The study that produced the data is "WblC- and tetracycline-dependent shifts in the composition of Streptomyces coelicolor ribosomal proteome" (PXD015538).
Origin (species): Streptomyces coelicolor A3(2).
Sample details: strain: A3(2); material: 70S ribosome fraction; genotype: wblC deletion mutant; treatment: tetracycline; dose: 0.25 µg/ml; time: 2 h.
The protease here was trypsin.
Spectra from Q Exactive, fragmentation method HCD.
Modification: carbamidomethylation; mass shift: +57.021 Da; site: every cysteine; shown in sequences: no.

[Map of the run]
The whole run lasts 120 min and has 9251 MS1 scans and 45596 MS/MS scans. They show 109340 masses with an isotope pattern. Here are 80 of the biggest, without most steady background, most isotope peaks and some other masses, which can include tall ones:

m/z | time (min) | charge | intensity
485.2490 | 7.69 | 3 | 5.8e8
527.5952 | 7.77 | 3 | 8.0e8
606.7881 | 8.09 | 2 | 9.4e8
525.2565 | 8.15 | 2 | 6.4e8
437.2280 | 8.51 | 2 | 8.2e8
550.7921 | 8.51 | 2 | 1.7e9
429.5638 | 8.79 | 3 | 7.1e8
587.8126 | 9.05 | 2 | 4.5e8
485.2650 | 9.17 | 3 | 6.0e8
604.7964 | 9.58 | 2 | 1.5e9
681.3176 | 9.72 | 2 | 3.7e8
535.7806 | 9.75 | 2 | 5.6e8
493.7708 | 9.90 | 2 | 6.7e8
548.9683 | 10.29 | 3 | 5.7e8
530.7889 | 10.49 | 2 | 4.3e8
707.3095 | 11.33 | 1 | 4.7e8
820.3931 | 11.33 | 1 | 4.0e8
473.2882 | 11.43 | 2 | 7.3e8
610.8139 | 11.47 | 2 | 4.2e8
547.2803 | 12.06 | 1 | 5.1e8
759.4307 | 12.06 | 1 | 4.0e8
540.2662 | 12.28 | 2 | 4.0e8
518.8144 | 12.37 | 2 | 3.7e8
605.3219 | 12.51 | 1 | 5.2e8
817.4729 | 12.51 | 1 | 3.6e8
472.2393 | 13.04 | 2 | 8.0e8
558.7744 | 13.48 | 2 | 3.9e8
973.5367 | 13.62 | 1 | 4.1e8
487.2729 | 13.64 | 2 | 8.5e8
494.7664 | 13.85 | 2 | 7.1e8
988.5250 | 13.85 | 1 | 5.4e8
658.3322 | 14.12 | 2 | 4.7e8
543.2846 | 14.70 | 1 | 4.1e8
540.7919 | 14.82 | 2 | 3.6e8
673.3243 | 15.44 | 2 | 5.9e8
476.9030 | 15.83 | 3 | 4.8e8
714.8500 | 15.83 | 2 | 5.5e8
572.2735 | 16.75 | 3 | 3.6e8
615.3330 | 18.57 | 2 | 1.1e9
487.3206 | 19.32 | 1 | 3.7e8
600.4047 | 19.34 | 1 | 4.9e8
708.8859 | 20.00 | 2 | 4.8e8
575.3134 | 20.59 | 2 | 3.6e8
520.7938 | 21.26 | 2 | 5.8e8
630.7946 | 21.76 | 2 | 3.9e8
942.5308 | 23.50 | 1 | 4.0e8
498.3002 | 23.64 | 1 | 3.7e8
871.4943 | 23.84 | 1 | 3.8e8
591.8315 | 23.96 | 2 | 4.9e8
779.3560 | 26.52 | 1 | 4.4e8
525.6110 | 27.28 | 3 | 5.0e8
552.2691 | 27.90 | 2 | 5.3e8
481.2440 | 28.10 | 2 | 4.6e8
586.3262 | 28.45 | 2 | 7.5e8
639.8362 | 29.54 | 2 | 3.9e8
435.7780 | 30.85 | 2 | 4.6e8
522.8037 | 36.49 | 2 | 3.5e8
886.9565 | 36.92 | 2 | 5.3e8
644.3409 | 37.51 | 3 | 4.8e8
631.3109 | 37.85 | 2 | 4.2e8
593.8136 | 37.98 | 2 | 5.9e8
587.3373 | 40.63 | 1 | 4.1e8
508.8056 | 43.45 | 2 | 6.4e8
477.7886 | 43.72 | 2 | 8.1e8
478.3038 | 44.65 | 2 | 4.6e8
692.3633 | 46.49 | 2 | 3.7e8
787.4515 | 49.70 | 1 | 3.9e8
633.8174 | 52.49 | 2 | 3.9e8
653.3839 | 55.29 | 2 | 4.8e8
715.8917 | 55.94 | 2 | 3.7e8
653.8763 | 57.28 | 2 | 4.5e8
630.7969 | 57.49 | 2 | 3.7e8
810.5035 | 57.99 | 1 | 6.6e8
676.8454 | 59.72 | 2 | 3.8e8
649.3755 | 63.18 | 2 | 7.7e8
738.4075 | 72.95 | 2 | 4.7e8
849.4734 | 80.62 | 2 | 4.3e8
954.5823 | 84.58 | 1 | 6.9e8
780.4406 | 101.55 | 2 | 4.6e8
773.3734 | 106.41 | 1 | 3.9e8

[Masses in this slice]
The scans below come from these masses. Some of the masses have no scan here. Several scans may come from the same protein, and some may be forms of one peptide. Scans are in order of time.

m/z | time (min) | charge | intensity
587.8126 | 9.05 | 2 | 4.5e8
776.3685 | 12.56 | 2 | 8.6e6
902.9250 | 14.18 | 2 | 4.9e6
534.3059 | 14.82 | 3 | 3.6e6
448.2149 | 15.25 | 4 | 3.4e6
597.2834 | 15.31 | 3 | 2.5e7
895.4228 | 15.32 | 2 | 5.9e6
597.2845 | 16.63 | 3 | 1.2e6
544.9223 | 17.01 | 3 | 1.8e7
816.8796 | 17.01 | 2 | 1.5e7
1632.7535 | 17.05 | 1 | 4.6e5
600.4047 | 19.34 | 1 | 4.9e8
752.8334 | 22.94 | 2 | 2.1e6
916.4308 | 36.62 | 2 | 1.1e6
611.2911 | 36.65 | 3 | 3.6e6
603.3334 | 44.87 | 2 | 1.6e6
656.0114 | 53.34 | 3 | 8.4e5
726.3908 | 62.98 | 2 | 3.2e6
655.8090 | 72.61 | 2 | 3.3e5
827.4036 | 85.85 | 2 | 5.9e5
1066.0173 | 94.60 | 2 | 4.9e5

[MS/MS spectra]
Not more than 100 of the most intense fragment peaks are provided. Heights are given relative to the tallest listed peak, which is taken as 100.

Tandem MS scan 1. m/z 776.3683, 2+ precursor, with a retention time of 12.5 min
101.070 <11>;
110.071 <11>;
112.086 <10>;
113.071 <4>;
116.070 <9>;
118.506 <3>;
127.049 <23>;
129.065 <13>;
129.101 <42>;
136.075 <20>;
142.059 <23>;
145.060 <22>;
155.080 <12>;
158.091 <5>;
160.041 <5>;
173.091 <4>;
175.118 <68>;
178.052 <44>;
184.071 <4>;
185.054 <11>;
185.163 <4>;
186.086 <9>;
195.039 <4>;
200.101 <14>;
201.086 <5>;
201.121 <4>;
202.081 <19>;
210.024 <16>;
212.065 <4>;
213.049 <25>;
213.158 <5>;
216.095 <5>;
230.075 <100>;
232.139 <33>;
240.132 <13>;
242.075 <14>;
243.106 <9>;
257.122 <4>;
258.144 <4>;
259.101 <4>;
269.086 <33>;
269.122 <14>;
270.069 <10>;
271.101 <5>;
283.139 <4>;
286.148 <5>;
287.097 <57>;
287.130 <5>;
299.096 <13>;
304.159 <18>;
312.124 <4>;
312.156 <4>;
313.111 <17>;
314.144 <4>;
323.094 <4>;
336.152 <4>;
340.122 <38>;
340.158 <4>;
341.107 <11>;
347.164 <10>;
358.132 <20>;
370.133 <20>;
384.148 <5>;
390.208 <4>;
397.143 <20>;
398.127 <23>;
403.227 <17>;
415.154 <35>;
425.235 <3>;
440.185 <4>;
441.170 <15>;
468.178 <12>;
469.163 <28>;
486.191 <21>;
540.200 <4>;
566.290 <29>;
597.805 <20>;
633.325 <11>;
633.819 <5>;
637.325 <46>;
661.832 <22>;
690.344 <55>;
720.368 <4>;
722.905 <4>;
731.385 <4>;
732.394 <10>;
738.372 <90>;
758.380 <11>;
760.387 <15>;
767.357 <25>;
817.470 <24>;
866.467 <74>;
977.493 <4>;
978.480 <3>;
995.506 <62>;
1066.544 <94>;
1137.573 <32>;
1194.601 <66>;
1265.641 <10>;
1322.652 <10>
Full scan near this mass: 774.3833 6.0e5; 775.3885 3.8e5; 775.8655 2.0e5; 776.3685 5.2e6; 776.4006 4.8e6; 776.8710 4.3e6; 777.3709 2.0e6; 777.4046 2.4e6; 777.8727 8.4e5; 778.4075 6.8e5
Explained peaks: -
Proposed peptide: unidentified

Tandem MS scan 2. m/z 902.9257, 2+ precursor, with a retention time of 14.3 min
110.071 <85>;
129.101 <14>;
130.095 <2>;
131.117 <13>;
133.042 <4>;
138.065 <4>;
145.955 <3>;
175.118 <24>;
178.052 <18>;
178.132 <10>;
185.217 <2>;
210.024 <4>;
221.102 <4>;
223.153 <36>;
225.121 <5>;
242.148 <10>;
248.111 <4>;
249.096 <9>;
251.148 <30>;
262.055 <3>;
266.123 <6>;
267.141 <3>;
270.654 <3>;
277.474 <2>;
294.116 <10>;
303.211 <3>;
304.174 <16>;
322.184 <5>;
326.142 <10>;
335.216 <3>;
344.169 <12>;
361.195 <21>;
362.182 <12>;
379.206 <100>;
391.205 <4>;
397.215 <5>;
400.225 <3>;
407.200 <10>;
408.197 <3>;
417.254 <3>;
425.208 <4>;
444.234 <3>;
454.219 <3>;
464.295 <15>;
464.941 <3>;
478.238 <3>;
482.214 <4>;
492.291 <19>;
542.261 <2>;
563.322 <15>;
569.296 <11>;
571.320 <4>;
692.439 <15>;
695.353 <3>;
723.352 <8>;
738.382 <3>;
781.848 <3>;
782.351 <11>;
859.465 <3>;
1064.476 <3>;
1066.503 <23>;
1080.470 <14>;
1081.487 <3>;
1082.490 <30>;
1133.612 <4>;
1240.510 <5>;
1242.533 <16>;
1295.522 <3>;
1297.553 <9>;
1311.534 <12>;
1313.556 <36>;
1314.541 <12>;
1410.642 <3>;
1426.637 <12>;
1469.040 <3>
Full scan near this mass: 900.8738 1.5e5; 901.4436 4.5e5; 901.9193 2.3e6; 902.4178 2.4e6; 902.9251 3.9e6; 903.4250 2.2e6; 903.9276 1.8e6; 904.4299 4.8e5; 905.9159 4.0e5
Explained peaks:
- 175.118: y1
- 303.211: y2
- 417.254: y3
- 738.382: y6
- 1082.490: y9
- 1242.533: y10
- 1313.556: y11
- 1426.637: y12
- 782.351: y13++
- 242.148: b2
- 379.206: b3
- 492.291: b4
- 563.322: b5
- 723.352: b6
- 454.219: b8++
- 400.225: y3-NH3
- 1064.476: y9-H2O
- 225.121: b2-NH3
- 361.195: b3-H2O
- 362.182: b3-NH3
- 464.295: a4
- 223.153: internal-HI-CO
- 251.148: internal-HI
- 266.123: internal-QH
- 322.184: internal-HIA
- 482.214: internal-HIAC
- 110.071: Imm-H
- 133.042: Imm-C(cam)
Proposed peptide: LQHIACP[Oxidation]ACGTYNKR
How sure: likely, 75%
Also possible: none close
From: Large ribosomal subunit protein bL32A (rpmF1, Q9ZBQ8), if the peptide is right

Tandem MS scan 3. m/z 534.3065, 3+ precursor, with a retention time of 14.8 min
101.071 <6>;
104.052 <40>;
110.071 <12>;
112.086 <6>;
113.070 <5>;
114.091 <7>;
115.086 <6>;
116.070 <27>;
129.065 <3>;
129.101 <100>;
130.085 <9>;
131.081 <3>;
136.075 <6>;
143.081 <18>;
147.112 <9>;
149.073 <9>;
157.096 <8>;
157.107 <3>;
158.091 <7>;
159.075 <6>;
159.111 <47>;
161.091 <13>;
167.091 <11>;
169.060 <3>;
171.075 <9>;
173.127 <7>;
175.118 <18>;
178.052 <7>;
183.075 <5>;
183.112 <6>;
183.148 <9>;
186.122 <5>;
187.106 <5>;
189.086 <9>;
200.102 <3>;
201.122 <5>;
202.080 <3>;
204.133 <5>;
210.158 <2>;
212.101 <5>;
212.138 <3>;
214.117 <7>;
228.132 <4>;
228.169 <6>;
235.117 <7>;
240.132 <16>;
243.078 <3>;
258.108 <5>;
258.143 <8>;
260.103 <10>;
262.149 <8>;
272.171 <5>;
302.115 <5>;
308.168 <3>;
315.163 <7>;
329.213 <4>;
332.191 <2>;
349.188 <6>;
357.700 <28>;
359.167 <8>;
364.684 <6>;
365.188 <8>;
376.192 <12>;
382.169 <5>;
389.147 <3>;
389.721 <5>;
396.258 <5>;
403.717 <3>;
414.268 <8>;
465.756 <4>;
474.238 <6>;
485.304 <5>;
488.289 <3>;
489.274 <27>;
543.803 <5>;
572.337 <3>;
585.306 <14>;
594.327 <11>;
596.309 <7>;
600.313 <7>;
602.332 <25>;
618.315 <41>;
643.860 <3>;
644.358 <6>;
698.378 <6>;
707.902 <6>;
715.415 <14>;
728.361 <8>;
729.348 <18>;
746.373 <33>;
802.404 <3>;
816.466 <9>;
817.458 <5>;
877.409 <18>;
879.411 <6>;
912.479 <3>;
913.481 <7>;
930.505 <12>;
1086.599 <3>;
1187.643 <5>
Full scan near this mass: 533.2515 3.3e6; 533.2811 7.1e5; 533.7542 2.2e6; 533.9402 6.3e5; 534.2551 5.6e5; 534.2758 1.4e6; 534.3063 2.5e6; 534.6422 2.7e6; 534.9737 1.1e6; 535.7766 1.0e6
Explained peaks: -
Proposed peptide: unidentified

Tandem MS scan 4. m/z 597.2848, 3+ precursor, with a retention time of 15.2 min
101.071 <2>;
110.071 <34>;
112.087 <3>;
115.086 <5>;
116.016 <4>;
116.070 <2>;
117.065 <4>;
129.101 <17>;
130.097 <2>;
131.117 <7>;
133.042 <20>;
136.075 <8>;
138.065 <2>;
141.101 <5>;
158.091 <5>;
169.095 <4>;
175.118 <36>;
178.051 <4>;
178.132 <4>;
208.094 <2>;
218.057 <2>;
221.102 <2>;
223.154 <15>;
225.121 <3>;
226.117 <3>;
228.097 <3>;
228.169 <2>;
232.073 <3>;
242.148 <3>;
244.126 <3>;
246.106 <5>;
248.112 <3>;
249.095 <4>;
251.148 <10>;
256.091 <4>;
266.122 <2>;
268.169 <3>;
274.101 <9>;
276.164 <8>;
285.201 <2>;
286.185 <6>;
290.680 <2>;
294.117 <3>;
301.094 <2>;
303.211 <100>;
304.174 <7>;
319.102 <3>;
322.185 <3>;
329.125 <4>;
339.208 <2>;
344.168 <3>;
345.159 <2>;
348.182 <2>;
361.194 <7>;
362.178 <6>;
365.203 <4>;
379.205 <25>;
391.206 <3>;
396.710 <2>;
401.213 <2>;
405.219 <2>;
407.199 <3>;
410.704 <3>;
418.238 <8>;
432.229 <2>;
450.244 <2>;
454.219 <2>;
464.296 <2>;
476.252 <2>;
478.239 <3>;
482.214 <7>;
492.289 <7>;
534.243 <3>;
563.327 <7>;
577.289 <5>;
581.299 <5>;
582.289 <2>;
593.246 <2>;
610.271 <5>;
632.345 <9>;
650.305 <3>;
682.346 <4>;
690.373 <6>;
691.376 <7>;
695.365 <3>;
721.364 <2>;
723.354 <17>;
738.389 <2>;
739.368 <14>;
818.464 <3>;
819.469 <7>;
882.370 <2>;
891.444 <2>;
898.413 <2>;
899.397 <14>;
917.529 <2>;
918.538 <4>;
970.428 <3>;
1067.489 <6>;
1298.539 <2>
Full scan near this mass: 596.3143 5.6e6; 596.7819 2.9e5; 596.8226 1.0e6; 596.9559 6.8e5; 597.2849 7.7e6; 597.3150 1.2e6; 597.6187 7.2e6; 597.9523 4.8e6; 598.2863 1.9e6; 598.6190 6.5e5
Explained peaks:
- 175.118: y1
- 303.211: y2
- 418.238: y3
- 581.299: y4
- 682.346: y5
- 739.368: y6
- 899.397: y7
- 970.428: y8
- 1067.489: y9
- 534.243: y9++
- 242.148: b2
- 379.205: b3
- 492.289: b4
- 563.327: b5
- 723.354: b6
- 362.178: b6++
- 410.704: b7++
- 891.444: b8
- 158.091: y1-NH3
- 285.201: y2-H2O
- 286.185: y2-NH3
- 401.213: y3-NH3
- 721.364: y6-H2O
- 882.370: y7-NH3
- 225.121: b2-NH3
- 361.194: b3-H2O
- 464.296: a4
- 141.101: internal-PA-CO
- 169.095: internal-PA
- 218.057: internal-CG
- 223.154: internal-HI-CO
- 232.073: internal-AC
- 244.126: internal-N[Deamidated]K
- 251.148: internal-HI
- 266.122: internal-QH
- 301.094: internal-CGT-H2O
- 319.102: internal-CGT
- 322.185: internal-HIA
- 329.125: internal-ACP
- 345.159: internal-IAC
- 450.244: internal-QHIA
- 482.214: internal-HIAC
- 101.071: Imm-Q
- 110.071: Imm-H
- 112.087: Imm-R-NH3
- 133.042: Imm-C(cam)
- 136.075: Imm-Y
Proposed peptide: LQHIACPACGTYN[Deamidated]KR
How sure: near certain, 99%
Also possible: none close
From: Large ribosomal subunit protein bL32A (rpmF1, Q9ZBQ8)

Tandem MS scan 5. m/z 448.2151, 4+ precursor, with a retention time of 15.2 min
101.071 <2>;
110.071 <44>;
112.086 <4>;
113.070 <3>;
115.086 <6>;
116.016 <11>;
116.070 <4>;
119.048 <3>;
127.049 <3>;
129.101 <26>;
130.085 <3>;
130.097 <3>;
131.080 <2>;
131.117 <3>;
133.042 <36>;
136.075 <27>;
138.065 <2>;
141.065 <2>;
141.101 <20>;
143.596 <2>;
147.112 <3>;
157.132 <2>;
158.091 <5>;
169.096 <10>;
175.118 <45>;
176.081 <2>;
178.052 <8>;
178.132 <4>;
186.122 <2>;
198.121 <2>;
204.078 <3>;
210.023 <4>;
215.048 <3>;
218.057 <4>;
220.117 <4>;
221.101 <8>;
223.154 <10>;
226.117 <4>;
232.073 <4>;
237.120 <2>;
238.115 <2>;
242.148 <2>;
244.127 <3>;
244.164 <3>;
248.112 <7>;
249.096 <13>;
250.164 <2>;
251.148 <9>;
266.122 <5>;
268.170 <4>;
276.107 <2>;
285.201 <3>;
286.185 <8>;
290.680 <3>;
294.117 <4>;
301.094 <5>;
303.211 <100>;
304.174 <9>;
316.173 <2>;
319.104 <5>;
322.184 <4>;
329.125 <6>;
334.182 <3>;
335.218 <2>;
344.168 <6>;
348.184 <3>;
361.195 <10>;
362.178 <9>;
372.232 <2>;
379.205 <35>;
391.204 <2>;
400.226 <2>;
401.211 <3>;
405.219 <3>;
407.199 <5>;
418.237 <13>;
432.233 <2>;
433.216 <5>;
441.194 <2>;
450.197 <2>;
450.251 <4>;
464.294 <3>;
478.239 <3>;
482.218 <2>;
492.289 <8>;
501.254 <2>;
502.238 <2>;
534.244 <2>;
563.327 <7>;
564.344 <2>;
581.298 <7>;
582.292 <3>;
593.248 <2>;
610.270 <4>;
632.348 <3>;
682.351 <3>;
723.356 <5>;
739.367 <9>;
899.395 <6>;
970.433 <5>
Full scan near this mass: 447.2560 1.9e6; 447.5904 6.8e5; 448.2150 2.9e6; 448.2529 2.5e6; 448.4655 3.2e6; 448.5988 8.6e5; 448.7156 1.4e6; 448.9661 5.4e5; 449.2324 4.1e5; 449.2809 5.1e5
The same neutral mass as scan 4, at another charge and at about the same time. The peaks in common include that scan's y2, y3, y4, y5, y6, y7, y8 and y9++.
Explained peaks:
- 175.118: y1
- 303.211: y2
- 418.237: y3
- 581.298: y4
- 682.351: y5
- 739.367: y6
- 899.395: y7
- 450.197: y7++
- 970.433: y8
- 534.244: y9++
- 242.148: b2
- 379.205: b3
- 492.289: b4
- 563.327: b5
- 723.356: b6
- 362.178: b6++
- 158.091: y1-NH3
- 285.201: y2-H2O
- 286.185: y2-NH3
- 143.596: y2-NH3++
- 400.226: y3-H2O
- 401.211: y3-NH3
- 441.194: y7-H2O++
- 361.195: b3-H2O
- 464.294: a4
- 141.101: internal-PA-CO
- 169.096: internal-PA
- 204.078: internal-AC-CO
- 218.057: internal-CG
- 223.154: internal-HI-CO
- 232.073: internal-AC
- 244.127: internal-N[Deamidated]K
- 251.148: internal-HI
- 266.122: internal-QH
- 301.094: internal-CGT-H2O
- 319.104: internal-CGT
- 322.184: internal-HIA
- 329.125: internal-ACP
- 482.218: internal-HIAC
- 101.071: Imm-Q
- 110.071: Imm-H
- 112.086: Imm-R-NH3
- 133.042: Imm-C(cam)
- 136.075: Imm-Y
Proposed peptide: LQHIACPACGTYN[Deamidated]KR
How sure: near certain, 99%
Also possible: none close
From: Large ribosomal subunit protein bL32A (rpmF1, Q9ZBQ8)

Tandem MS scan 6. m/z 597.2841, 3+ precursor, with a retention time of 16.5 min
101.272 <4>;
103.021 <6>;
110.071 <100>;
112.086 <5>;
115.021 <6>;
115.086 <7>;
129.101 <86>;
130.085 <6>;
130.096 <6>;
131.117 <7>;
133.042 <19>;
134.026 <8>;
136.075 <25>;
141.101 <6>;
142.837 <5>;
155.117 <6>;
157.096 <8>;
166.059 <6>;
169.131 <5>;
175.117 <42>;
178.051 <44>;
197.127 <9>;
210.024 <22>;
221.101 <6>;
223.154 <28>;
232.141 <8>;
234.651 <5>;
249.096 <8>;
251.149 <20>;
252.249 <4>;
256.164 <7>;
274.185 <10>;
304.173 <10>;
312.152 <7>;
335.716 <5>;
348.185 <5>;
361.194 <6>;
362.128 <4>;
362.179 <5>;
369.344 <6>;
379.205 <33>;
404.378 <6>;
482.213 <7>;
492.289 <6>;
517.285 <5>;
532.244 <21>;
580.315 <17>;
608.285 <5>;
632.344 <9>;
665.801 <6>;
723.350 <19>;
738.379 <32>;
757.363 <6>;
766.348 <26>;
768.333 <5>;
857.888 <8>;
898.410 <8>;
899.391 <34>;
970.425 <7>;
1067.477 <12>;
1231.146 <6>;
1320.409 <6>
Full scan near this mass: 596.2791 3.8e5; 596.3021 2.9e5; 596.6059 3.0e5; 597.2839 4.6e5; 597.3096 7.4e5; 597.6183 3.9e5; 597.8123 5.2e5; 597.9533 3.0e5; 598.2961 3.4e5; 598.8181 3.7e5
Explained peaks: -
Proposed peptide: no reliable match

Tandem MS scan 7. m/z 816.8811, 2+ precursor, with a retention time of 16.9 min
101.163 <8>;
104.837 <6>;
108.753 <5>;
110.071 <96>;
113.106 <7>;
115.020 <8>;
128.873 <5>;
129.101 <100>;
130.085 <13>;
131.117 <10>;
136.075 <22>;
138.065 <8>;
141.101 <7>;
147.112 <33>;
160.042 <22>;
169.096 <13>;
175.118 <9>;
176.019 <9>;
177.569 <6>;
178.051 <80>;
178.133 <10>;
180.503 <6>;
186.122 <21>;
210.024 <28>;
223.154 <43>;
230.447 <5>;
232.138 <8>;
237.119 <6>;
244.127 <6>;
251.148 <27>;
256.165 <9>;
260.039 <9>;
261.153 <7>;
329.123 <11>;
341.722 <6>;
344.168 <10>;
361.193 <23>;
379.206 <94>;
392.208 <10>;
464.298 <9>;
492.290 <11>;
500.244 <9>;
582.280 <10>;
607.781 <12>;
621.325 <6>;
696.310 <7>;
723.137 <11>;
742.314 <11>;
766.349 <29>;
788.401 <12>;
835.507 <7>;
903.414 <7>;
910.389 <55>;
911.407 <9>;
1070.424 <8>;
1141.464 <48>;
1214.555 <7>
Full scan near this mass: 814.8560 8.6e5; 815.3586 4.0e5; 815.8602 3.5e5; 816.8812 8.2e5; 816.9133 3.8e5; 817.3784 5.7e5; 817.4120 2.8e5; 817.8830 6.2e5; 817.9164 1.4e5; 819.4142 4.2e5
Compared with scan 5, the neutral mass is about 157.08 Da lighter. Recurring here: that scan's b3 and b4. Moved by the same mass: scan 5's y3 to 261.153 (y2 here), y6 to 582.280 (y5 here), y7 to 742.314 (y6 here).
Explained peaks:
- 147.112: y1
- 261.153: y2
- 582.280: y5
- 742.314: y6
- 1070.424: y9
- 1141.464: y10
- 696.310: y12++
- 379.206: b3
- 492.290: b4
- 129.101: y1-H2O
- 130.085: y1-NH3
- 244.127: y2-NH3
- 361.193: b3-H2O
- 464.298: a4
- 329.123: internal-ACP
- 110.071: Imm-H
- 136.075: Imm-Y
Proposed peptide: LQHIACPACGTYNK
How sure: near certain, 99%
Also possible: none close
From: Large ribosomal subunit protein bL32A (rpmF1, Q9ZBQ8)

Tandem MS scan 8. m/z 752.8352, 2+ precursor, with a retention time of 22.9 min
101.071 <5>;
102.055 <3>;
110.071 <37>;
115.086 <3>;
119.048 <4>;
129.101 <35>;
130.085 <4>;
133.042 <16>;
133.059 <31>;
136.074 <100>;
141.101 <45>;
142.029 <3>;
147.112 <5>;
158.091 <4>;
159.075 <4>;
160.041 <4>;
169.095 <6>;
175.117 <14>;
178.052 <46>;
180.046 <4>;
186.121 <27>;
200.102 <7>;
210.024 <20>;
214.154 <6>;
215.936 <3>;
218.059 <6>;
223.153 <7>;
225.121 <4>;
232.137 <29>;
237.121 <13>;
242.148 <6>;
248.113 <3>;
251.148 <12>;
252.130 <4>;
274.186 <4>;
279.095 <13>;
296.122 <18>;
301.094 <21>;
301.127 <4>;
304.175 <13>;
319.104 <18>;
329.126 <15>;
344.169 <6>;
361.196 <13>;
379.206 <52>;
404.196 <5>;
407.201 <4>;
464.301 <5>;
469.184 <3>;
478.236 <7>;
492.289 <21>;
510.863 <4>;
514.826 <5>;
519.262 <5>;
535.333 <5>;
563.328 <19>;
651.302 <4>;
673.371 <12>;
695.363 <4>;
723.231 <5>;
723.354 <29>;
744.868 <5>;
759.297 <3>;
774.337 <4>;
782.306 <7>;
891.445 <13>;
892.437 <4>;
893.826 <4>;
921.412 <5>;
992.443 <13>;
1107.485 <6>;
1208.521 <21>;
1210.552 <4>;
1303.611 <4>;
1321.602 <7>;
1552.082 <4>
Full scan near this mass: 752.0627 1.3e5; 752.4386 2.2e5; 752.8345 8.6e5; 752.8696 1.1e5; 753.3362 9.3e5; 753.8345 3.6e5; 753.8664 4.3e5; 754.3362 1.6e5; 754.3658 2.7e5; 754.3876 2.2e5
Relative to scan 7, this peptide measures about 128.09 Da lighter. Recurring here: that scan's b3 and b4. Moved by the same mass: scan 7's y2 to 133.059 (y1 here).
Explained peaks:
- 133.059: y1
- 296.122: y2
- 782.306: y7
- 242.148: b2
- 379.206: b3
- 492.289: b4
- 563.328: b5
- 723.354: b6
- 891.445: b8
- 279.095: y2-NH3
- 225.121: b2-NH3
- 361.196: b3-H2O
- 214.154: a2
- 535.333: a5
- 695.363: a6
- 301.094: internal-CGT-H2O
- 319.104: internal-CGT
- 329.126: internal-ACP
- 101.071: Imm-Q
- 110.071: Imm-H
- 133.042: Imm-C(cam)
- 136.074: Imm-Y
Proposed peptide: LQHIACPACGTYN
How sure: near certain, 99%
Also possible: none close
From: Large ribosomal subunit protein bL32A (rpmF1, Q9ZBQ8)

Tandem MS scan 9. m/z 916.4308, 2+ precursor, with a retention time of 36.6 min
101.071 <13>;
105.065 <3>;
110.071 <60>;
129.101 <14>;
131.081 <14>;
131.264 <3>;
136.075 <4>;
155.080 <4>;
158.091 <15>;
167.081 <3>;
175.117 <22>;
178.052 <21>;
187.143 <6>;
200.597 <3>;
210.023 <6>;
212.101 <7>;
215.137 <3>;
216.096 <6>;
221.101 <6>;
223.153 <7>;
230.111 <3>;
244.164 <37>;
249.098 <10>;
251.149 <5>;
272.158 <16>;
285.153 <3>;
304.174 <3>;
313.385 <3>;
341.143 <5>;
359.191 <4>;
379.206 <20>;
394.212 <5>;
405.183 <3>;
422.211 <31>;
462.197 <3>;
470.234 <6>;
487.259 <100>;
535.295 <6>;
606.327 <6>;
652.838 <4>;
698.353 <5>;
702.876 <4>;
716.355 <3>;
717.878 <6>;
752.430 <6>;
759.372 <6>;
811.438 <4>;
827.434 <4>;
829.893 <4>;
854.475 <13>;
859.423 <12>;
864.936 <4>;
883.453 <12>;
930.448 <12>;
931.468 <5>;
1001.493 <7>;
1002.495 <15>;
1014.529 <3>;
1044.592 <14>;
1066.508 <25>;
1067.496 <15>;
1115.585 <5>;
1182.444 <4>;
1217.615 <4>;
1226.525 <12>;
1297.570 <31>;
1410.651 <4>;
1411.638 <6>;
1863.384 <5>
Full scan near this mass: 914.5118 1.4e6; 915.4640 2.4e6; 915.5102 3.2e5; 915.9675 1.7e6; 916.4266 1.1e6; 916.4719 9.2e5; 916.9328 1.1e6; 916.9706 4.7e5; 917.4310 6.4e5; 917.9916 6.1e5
Explained peaks:
- 175.117: y1
- 1066.508: y9
- 1226.525: y10
- 1297.570: y11
- 1410.651: y12
- 285.153: b2
- 422.211: b3
- 535.295: b4
- 606.327: b5
- 158.091: y1-NH3
- 405.183: b3-NH3
- 129.101: a1
- 379.206: internal-QHI
- 101.071: Imm-Q
- 110.071: Imm-H
- 136.075: Imm-Y
Proposed peptide: [Carbamyl]-LQHIACPACGTYNKR
How sure: long shot, 30%
Also possible: none close
From: Large ribosomal subunit protein bL32A (rpmF1, Q9ZBQ8), if the peptide is right

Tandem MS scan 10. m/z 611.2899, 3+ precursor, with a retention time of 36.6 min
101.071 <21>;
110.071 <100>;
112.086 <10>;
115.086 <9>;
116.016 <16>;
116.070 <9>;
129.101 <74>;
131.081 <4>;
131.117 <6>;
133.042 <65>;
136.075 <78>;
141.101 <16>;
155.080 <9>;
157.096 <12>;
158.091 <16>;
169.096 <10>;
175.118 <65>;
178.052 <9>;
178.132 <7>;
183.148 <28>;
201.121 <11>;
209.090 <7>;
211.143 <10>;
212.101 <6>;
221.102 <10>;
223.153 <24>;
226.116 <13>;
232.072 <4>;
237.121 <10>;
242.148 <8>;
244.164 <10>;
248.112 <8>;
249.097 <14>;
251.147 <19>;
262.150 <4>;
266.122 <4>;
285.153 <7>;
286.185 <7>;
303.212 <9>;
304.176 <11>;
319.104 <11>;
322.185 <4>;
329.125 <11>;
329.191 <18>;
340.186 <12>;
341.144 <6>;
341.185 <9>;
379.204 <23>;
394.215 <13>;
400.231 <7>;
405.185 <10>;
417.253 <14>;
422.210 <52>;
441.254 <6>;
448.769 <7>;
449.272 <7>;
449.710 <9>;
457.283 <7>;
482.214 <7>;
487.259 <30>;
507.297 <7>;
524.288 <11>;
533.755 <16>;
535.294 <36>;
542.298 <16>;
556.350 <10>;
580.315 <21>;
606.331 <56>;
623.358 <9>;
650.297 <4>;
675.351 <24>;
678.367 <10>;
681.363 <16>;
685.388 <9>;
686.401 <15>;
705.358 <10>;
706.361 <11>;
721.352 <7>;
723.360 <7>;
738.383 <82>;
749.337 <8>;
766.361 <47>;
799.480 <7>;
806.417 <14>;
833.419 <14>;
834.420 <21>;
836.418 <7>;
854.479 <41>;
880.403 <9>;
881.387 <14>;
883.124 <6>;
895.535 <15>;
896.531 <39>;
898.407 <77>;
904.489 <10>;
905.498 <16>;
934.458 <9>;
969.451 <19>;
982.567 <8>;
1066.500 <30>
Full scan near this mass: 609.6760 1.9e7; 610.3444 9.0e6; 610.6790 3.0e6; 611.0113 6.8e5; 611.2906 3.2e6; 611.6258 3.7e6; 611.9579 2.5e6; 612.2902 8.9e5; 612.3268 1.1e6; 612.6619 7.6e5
Explained peaks:
- 175.118: y1
- 303.212: y2
- 417.253: y3
- 580.315: y4
- 681.363: y5
- 341.185: y5++
- 738.383: y6
- 898.407: y7
- 449.710: y7++
- 969.451: y8
- 1066.500: y9
- 533.755: y9++
- 157.096: b1
- 285.153: b2
- 422.210: b3
- 535.294: b4
- 606.331: b5
- 766.361: b6
- 934.458: b8
- 158.091: y1-NH3
- 286.185: y2-NH3
- 400.231: y3-NH3
- 721.352: y6-NH3
- 880.403: y7-H2O
- 881.387: y7-NH3
- 405.185: b3-NH3
- 749.337: b6-NH3
- 129.101: a1
- 394.215: a3
- 507.297: a4
- 141.101: internal-PA-CO
- 169.096: internal-PA
- 223.153: internal-HI-CO
- 232.072: internal-AC
- 251.147: internal-HI
- 266.122: internal-QH
- 319.104: internal-CGT
- 322.185: internal-HIA
- 329.125: internal-ACP
- 379.204: internal-QHI
- 482.214: internal-HIAC
- 101.071: Imm-Q
- 110.071: Imm-H
- 112.086: Imm-R-NH3
- 133.042: Imm-C(cam)
- 136.075: Imm-Y
Proposed peptide: [Carbamyl]-LQHIACPACGTYNKR
How sure: very likely, 90%
Also possible: none close
From: Large ribosomal subunit protein bL32A (rpmF1, Q9ZBQ8)

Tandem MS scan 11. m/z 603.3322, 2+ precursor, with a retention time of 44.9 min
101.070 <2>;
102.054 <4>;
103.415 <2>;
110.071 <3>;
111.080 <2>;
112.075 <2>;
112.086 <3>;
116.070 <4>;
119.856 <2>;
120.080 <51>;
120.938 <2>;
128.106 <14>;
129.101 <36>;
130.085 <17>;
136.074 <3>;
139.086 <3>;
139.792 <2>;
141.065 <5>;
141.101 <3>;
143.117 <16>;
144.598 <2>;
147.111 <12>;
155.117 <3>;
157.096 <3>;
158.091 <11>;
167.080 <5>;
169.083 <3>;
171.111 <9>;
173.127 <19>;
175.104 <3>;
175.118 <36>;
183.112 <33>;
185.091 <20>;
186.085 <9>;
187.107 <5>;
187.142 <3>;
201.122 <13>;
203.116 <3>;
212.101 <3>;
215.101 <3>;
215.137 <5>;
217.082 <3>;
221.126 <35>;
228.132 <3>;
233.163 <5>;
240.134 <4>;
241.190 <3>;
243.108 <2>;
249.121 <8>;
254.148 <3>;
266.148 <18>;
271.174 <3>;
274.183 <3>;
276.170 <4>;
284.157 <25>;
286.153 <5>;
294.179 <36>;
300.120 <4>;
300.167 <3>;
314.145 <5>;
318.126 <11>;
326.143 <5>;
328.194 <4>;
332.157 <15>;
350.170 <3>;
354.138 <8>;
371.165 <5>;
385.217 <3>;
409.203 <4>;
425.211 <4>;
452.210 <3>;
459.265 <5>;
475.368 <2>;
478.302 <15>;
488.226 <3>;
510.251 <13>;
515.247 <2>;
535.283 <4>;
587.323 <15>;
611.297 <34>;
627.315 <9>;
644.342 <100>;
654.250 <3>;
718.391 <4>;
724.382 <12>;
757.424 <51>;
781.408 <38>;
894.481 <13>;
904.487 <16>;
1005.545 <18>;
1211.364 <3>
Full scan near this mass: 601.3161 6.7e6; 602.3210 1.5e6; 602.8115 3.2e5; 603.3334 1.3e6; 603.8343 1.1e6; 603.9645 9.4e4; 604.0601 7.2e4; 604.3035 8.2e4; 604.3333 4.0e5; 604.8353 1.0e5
Explained peaks:
- 175.118: y1
- 274.183: y2
- 459.265: y4
- 587.323: y6
- 644.342: y7
- 757.424: y8
- 904.487: y9
- 1005.545: y10
- 201.122: b2
- 158.091: y1-NH3
- 328.194: y3-NH3
- 627.315: y7-NH3
- 183.112: b2-H2O
- 284.157: b3-H2O
- 173.127: a2
- 143.117: internal-LG-CO
- 171.111: internal-LG
- 186.085: internal-AN
- 221.126: internal-TF-CO
- 228.132: internal-LGG
- 243.108: internal-GAN
- 249.121: internal-TF
- 314.145: internal-GANA
- 332.157: internal-TTF-H2O
- 350.170: internal-TTF
- 112.086: Imm-R-NH3
- 120.080: Imm-F
Proposed peptide: VTTFLGGANAVR
How sure: near certain, 99%
Also possible: none close
From: Glycosyltransferase (SCO6756, Q9X7V1)

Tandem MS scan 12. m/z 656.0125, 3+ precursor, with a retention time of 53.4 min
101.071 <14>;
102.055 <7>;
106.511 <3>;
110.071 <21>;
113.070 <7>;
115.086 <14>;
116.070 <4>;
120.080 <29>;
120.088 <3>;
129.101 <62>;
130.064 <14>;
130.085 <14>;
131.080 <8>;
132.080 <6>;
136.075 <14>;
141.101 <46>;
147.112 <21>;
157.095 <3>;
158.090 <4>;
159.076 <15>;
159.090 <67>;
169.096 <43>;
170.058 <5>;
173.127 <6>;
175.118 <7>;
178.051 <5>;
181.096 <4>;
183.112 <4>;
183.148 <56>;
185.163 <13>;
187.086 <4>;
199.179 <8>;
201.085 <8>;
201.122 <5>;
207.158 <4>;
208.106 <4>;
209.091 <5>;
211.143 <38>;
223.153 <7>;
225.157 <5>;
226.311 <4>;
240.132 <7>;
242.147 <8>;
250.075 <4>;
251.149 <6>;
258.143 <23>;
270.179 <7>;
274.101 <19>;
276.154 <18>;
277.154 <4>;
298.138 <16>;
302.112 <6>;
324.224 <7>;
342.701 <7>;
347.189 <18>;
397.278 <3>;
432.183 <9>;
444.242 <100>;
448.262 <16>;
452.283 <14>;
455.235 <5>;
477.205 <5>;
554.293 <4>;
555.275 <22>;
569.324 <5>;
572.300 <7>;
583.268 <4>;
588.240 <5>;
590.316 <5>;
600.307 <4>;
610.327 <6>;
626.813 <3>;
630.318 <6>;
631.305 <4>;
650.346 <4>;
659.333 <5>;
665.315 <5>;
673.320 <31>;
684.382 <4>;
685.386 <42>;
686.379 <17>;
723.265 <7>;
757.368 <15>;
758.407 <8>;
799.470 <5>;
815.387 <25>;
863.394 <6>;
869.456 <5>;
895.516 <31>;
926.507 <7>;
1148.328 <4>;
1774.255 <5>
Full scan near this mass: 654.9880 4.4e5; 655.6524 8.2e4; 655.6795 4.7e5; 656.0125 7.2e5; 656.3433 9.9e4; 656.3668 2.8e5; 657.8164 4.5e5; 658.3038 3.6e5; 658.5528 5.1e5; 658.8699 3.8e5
Explained peaks: -
Proposed peptide: no confident match

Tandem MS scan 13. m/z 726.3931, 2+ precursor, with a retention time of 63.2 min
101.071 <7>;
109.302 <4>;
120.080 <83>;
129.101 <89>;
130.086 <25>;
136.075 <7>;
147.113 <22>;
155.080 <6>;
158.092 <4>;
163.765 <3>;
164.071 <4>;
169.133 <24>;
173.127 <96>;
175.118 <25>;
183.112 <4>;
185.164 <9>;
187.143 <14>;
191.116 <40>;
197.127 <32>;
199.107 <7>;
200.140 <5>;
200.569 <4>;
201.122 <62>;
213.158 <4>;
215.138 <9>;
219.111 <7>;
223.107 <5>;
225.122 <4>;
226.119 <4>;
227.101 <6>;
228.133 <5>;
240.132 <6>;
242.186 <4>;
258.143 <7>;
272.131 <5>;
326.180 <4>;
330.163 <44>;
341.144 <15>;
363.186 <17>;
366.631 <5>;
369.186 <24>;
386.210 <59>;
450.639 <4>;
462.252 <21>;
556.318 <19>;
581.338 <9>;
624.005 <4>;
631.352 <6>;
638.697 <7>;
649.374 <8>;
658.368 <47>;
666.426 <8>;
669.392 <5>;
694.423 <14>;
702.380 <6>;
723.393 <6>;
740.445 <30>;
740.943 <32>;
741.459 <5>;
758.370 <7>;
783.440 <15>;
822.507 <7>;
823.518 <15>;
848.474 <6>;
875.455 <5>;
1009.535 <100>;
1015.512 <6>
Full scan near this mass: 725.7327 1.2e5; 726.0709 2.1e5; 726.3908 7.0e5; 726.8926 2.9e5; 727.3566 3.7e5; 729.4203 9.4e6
Explained peaks:
- 175.118: y1
- 386.210: y4
- 556.318: y6
- 669.392: y7
- 783.440: y8
- 1009.535: y10
- 201.122: b2
- 330.163: b3
- 158.092: y1-NH3
- 272.131: y3-NH3
- 369.186: y4-NH3
- 183.112: b2-H2O
- 173.127: a2
- 341.144: internal-PEN
Proposed peptide: TVELPENLGIPGGR
How sure: near certain, 99%
Also possible: none close
From: Glycosyltransferase (SCO6756, Q9X7V1)

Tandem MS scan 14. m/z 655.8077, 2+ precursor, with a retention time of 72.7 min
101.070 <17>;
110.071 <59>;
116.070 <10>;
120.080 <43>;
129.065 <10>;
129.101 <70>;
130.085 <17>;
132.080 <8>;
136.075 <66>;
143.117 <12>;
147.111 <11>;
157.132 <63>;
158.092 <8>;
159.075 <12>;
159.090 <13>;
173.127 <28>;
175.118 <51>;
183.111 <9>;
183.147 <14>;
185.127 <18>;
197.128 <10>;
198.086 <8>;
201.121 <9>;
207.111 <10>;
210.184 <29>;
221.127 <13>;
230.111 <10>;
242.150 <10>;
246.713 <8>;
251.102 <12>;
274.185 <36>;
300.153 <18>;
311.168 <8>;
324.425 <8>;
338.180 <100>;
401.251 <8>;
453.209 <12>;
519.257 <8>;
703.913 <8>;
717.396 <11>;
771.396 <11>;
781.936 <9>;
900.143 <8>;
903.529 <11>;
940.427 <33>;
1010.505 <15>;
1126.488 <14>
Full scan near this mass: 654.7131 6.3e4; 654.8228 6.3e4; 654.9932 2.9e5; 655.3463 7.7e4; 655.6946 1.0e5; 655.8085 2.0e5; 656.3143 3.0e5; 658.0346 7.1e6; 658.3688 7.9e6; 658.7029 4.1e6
Explained peaks:
- 175.118: y1
- 338.180: y2
- 453.209: y3
- 940.427: y7
- 1126.488: y9
- 185.127: b2
- 300.153: b3
- 158.092: y1-NH3
- 157.132: a2
- 101.070: internal-AG-CO
- 129.065: internal-AG
- 136.075: Imm-Y
- 159.090: Imm-W
Proposed peptide: ALDAGWMIDYR
How sure: likely, 80%
Also possible: none close
From: Glycosyltransferase (SCO6756, Q9X7V1), if the peptide is right

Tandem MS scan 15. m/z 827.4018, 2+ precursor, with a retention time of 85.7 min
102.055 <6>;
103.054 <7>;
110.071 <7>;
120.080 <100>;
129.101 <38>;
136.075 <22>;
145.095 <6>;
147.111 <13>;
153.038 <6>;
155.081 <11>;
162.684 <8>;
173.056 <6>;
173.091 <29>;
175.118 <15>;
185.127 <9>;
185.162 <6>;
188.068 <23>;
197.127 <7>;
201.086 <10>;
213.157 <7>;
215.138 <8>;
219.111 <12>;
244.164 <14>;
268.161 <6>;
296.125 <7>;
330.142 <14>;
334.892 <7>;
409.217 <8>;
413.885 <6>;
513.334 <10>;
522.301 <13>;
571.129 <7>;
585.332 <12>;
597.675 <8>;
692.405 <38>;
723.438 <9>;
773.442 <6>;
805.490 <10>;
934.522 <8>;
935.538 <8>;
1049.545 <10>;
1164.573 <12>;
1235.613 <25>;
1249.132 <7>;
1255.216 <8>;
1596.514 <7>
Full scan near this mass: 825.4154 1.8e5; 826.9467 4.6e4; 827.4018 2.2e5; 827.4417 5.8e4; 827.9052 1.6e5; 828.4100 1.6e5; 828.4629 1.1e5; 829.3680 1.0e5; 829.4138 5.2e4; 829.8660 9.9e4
Explained peaks:
- 175.118: y1
- 409.217: y3
- 522.301: y4
- 692.405: y6
- 805.490: y7
- 934.522: y8
- 1164.573: y10
- 1235.613: y11
- 201.086: b2
- 330.142: b3-H2O
- 102.055: a1
- 173.091: a2
- 219.111: internal-AF
- 120.080: Imm-F
Proposed peptide: EAFAADDELGIISFR
How sure: near certain, 99%
Also possible: none close
From: Glycosyltransferase (SCO6756, Q9X7V1)

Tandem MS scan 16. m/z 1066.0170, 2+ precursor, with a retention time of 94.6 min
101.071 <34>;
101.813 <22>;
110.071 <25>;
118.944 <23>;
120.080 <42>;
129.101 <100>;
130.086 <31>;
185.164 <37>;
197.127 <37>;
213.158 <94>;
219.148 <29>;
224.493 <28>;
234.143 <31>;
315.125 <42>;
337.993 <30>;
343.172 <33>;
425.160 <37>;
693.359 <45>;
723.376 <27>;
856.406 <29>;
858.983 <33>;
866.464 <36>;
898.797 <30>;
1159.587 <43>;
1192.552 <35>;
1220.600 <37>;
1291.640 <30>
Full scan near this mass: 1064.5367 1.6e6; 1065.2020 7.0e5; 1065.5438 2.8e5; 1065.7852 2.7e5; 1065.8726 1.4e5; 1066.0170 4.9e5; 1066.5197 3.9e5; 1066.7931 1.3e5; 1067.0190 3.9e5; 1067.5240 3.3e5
Explained peaks: -
Proposed peptide: unidentified

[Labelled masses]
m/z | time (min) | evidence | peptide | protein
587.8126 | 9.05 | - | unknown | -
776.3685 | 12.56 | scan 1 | unknown | -
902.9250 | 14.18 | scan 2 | LQHIACP[Oxidation]ACGTYNKR (uncertain) | rpmF1, if the peptide is right
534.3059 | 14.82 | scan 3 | unknown | -
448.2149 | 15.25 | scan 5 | LQHIACPACGTYN[Deamidated]KR | rpmF1
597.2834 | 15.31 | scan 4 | LQHIACPACGTYN[Deamidated]KR | rpmF1
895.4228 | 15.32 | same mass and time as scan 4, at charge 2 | LQHIACPACGTYN[Deamidated]KR | rpmF1
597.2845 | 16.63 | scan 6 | unknown | -
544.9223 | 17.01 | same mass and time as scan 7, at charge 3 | LQHIACPACGTYNK | rpmF1
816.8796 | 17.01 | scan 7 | LQHIACPACGTYNK | rpmF1
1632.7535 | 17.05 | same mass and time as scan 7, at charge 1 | LQHIACPACGTYNK | rpmF1
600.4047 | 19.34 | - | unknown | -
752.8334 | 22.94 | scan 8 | LQHIACPACGTYN | rpmF1
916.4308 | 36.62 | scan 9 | [Carbamyl]-LQHIACPACGTYNKR (only a guess) | rpmF1, if the peptide is right
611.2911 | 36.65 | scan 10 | [Carbamyl]-LQHIACPACGTYNKR | rpmF1
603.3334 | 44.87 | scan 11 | VTTFLGGANAVR | Glycosyltransferase (Q9X7V1)
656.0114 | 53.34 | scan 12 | unknown | -
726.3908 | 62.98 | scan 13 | TVELPENLGIPGGR | Glycosyltransferase (Q9X7V1)
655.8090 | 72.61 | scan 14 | ALDAGWMIDYR (uncertain) | Glycosyltransferase (Q9X7V1), if the peptide is right
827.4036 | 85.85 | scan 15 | EAFAADDELGIISFR | Glycosyltransferase (Q9X7V1)
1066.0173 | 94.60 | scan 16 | unknown | -

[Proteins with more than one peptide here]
- Scans 4, 5, 7, 8 and 10: 3 peptides of Large ribosomal subunit protein bL32A (rpmF1, Q9ZBQ8). These scans cover residues 38-52 of its 57 residues. Scans 2 and 9 may belong here too.
- Scans 11, 13 and 15: 3 peptides of Glycosyltransferase (SCO6756, Q9X7V1). These scans cover residues 52-65, 102-116 and 144-155 of its 290 residues. Scan 14 may belong here too.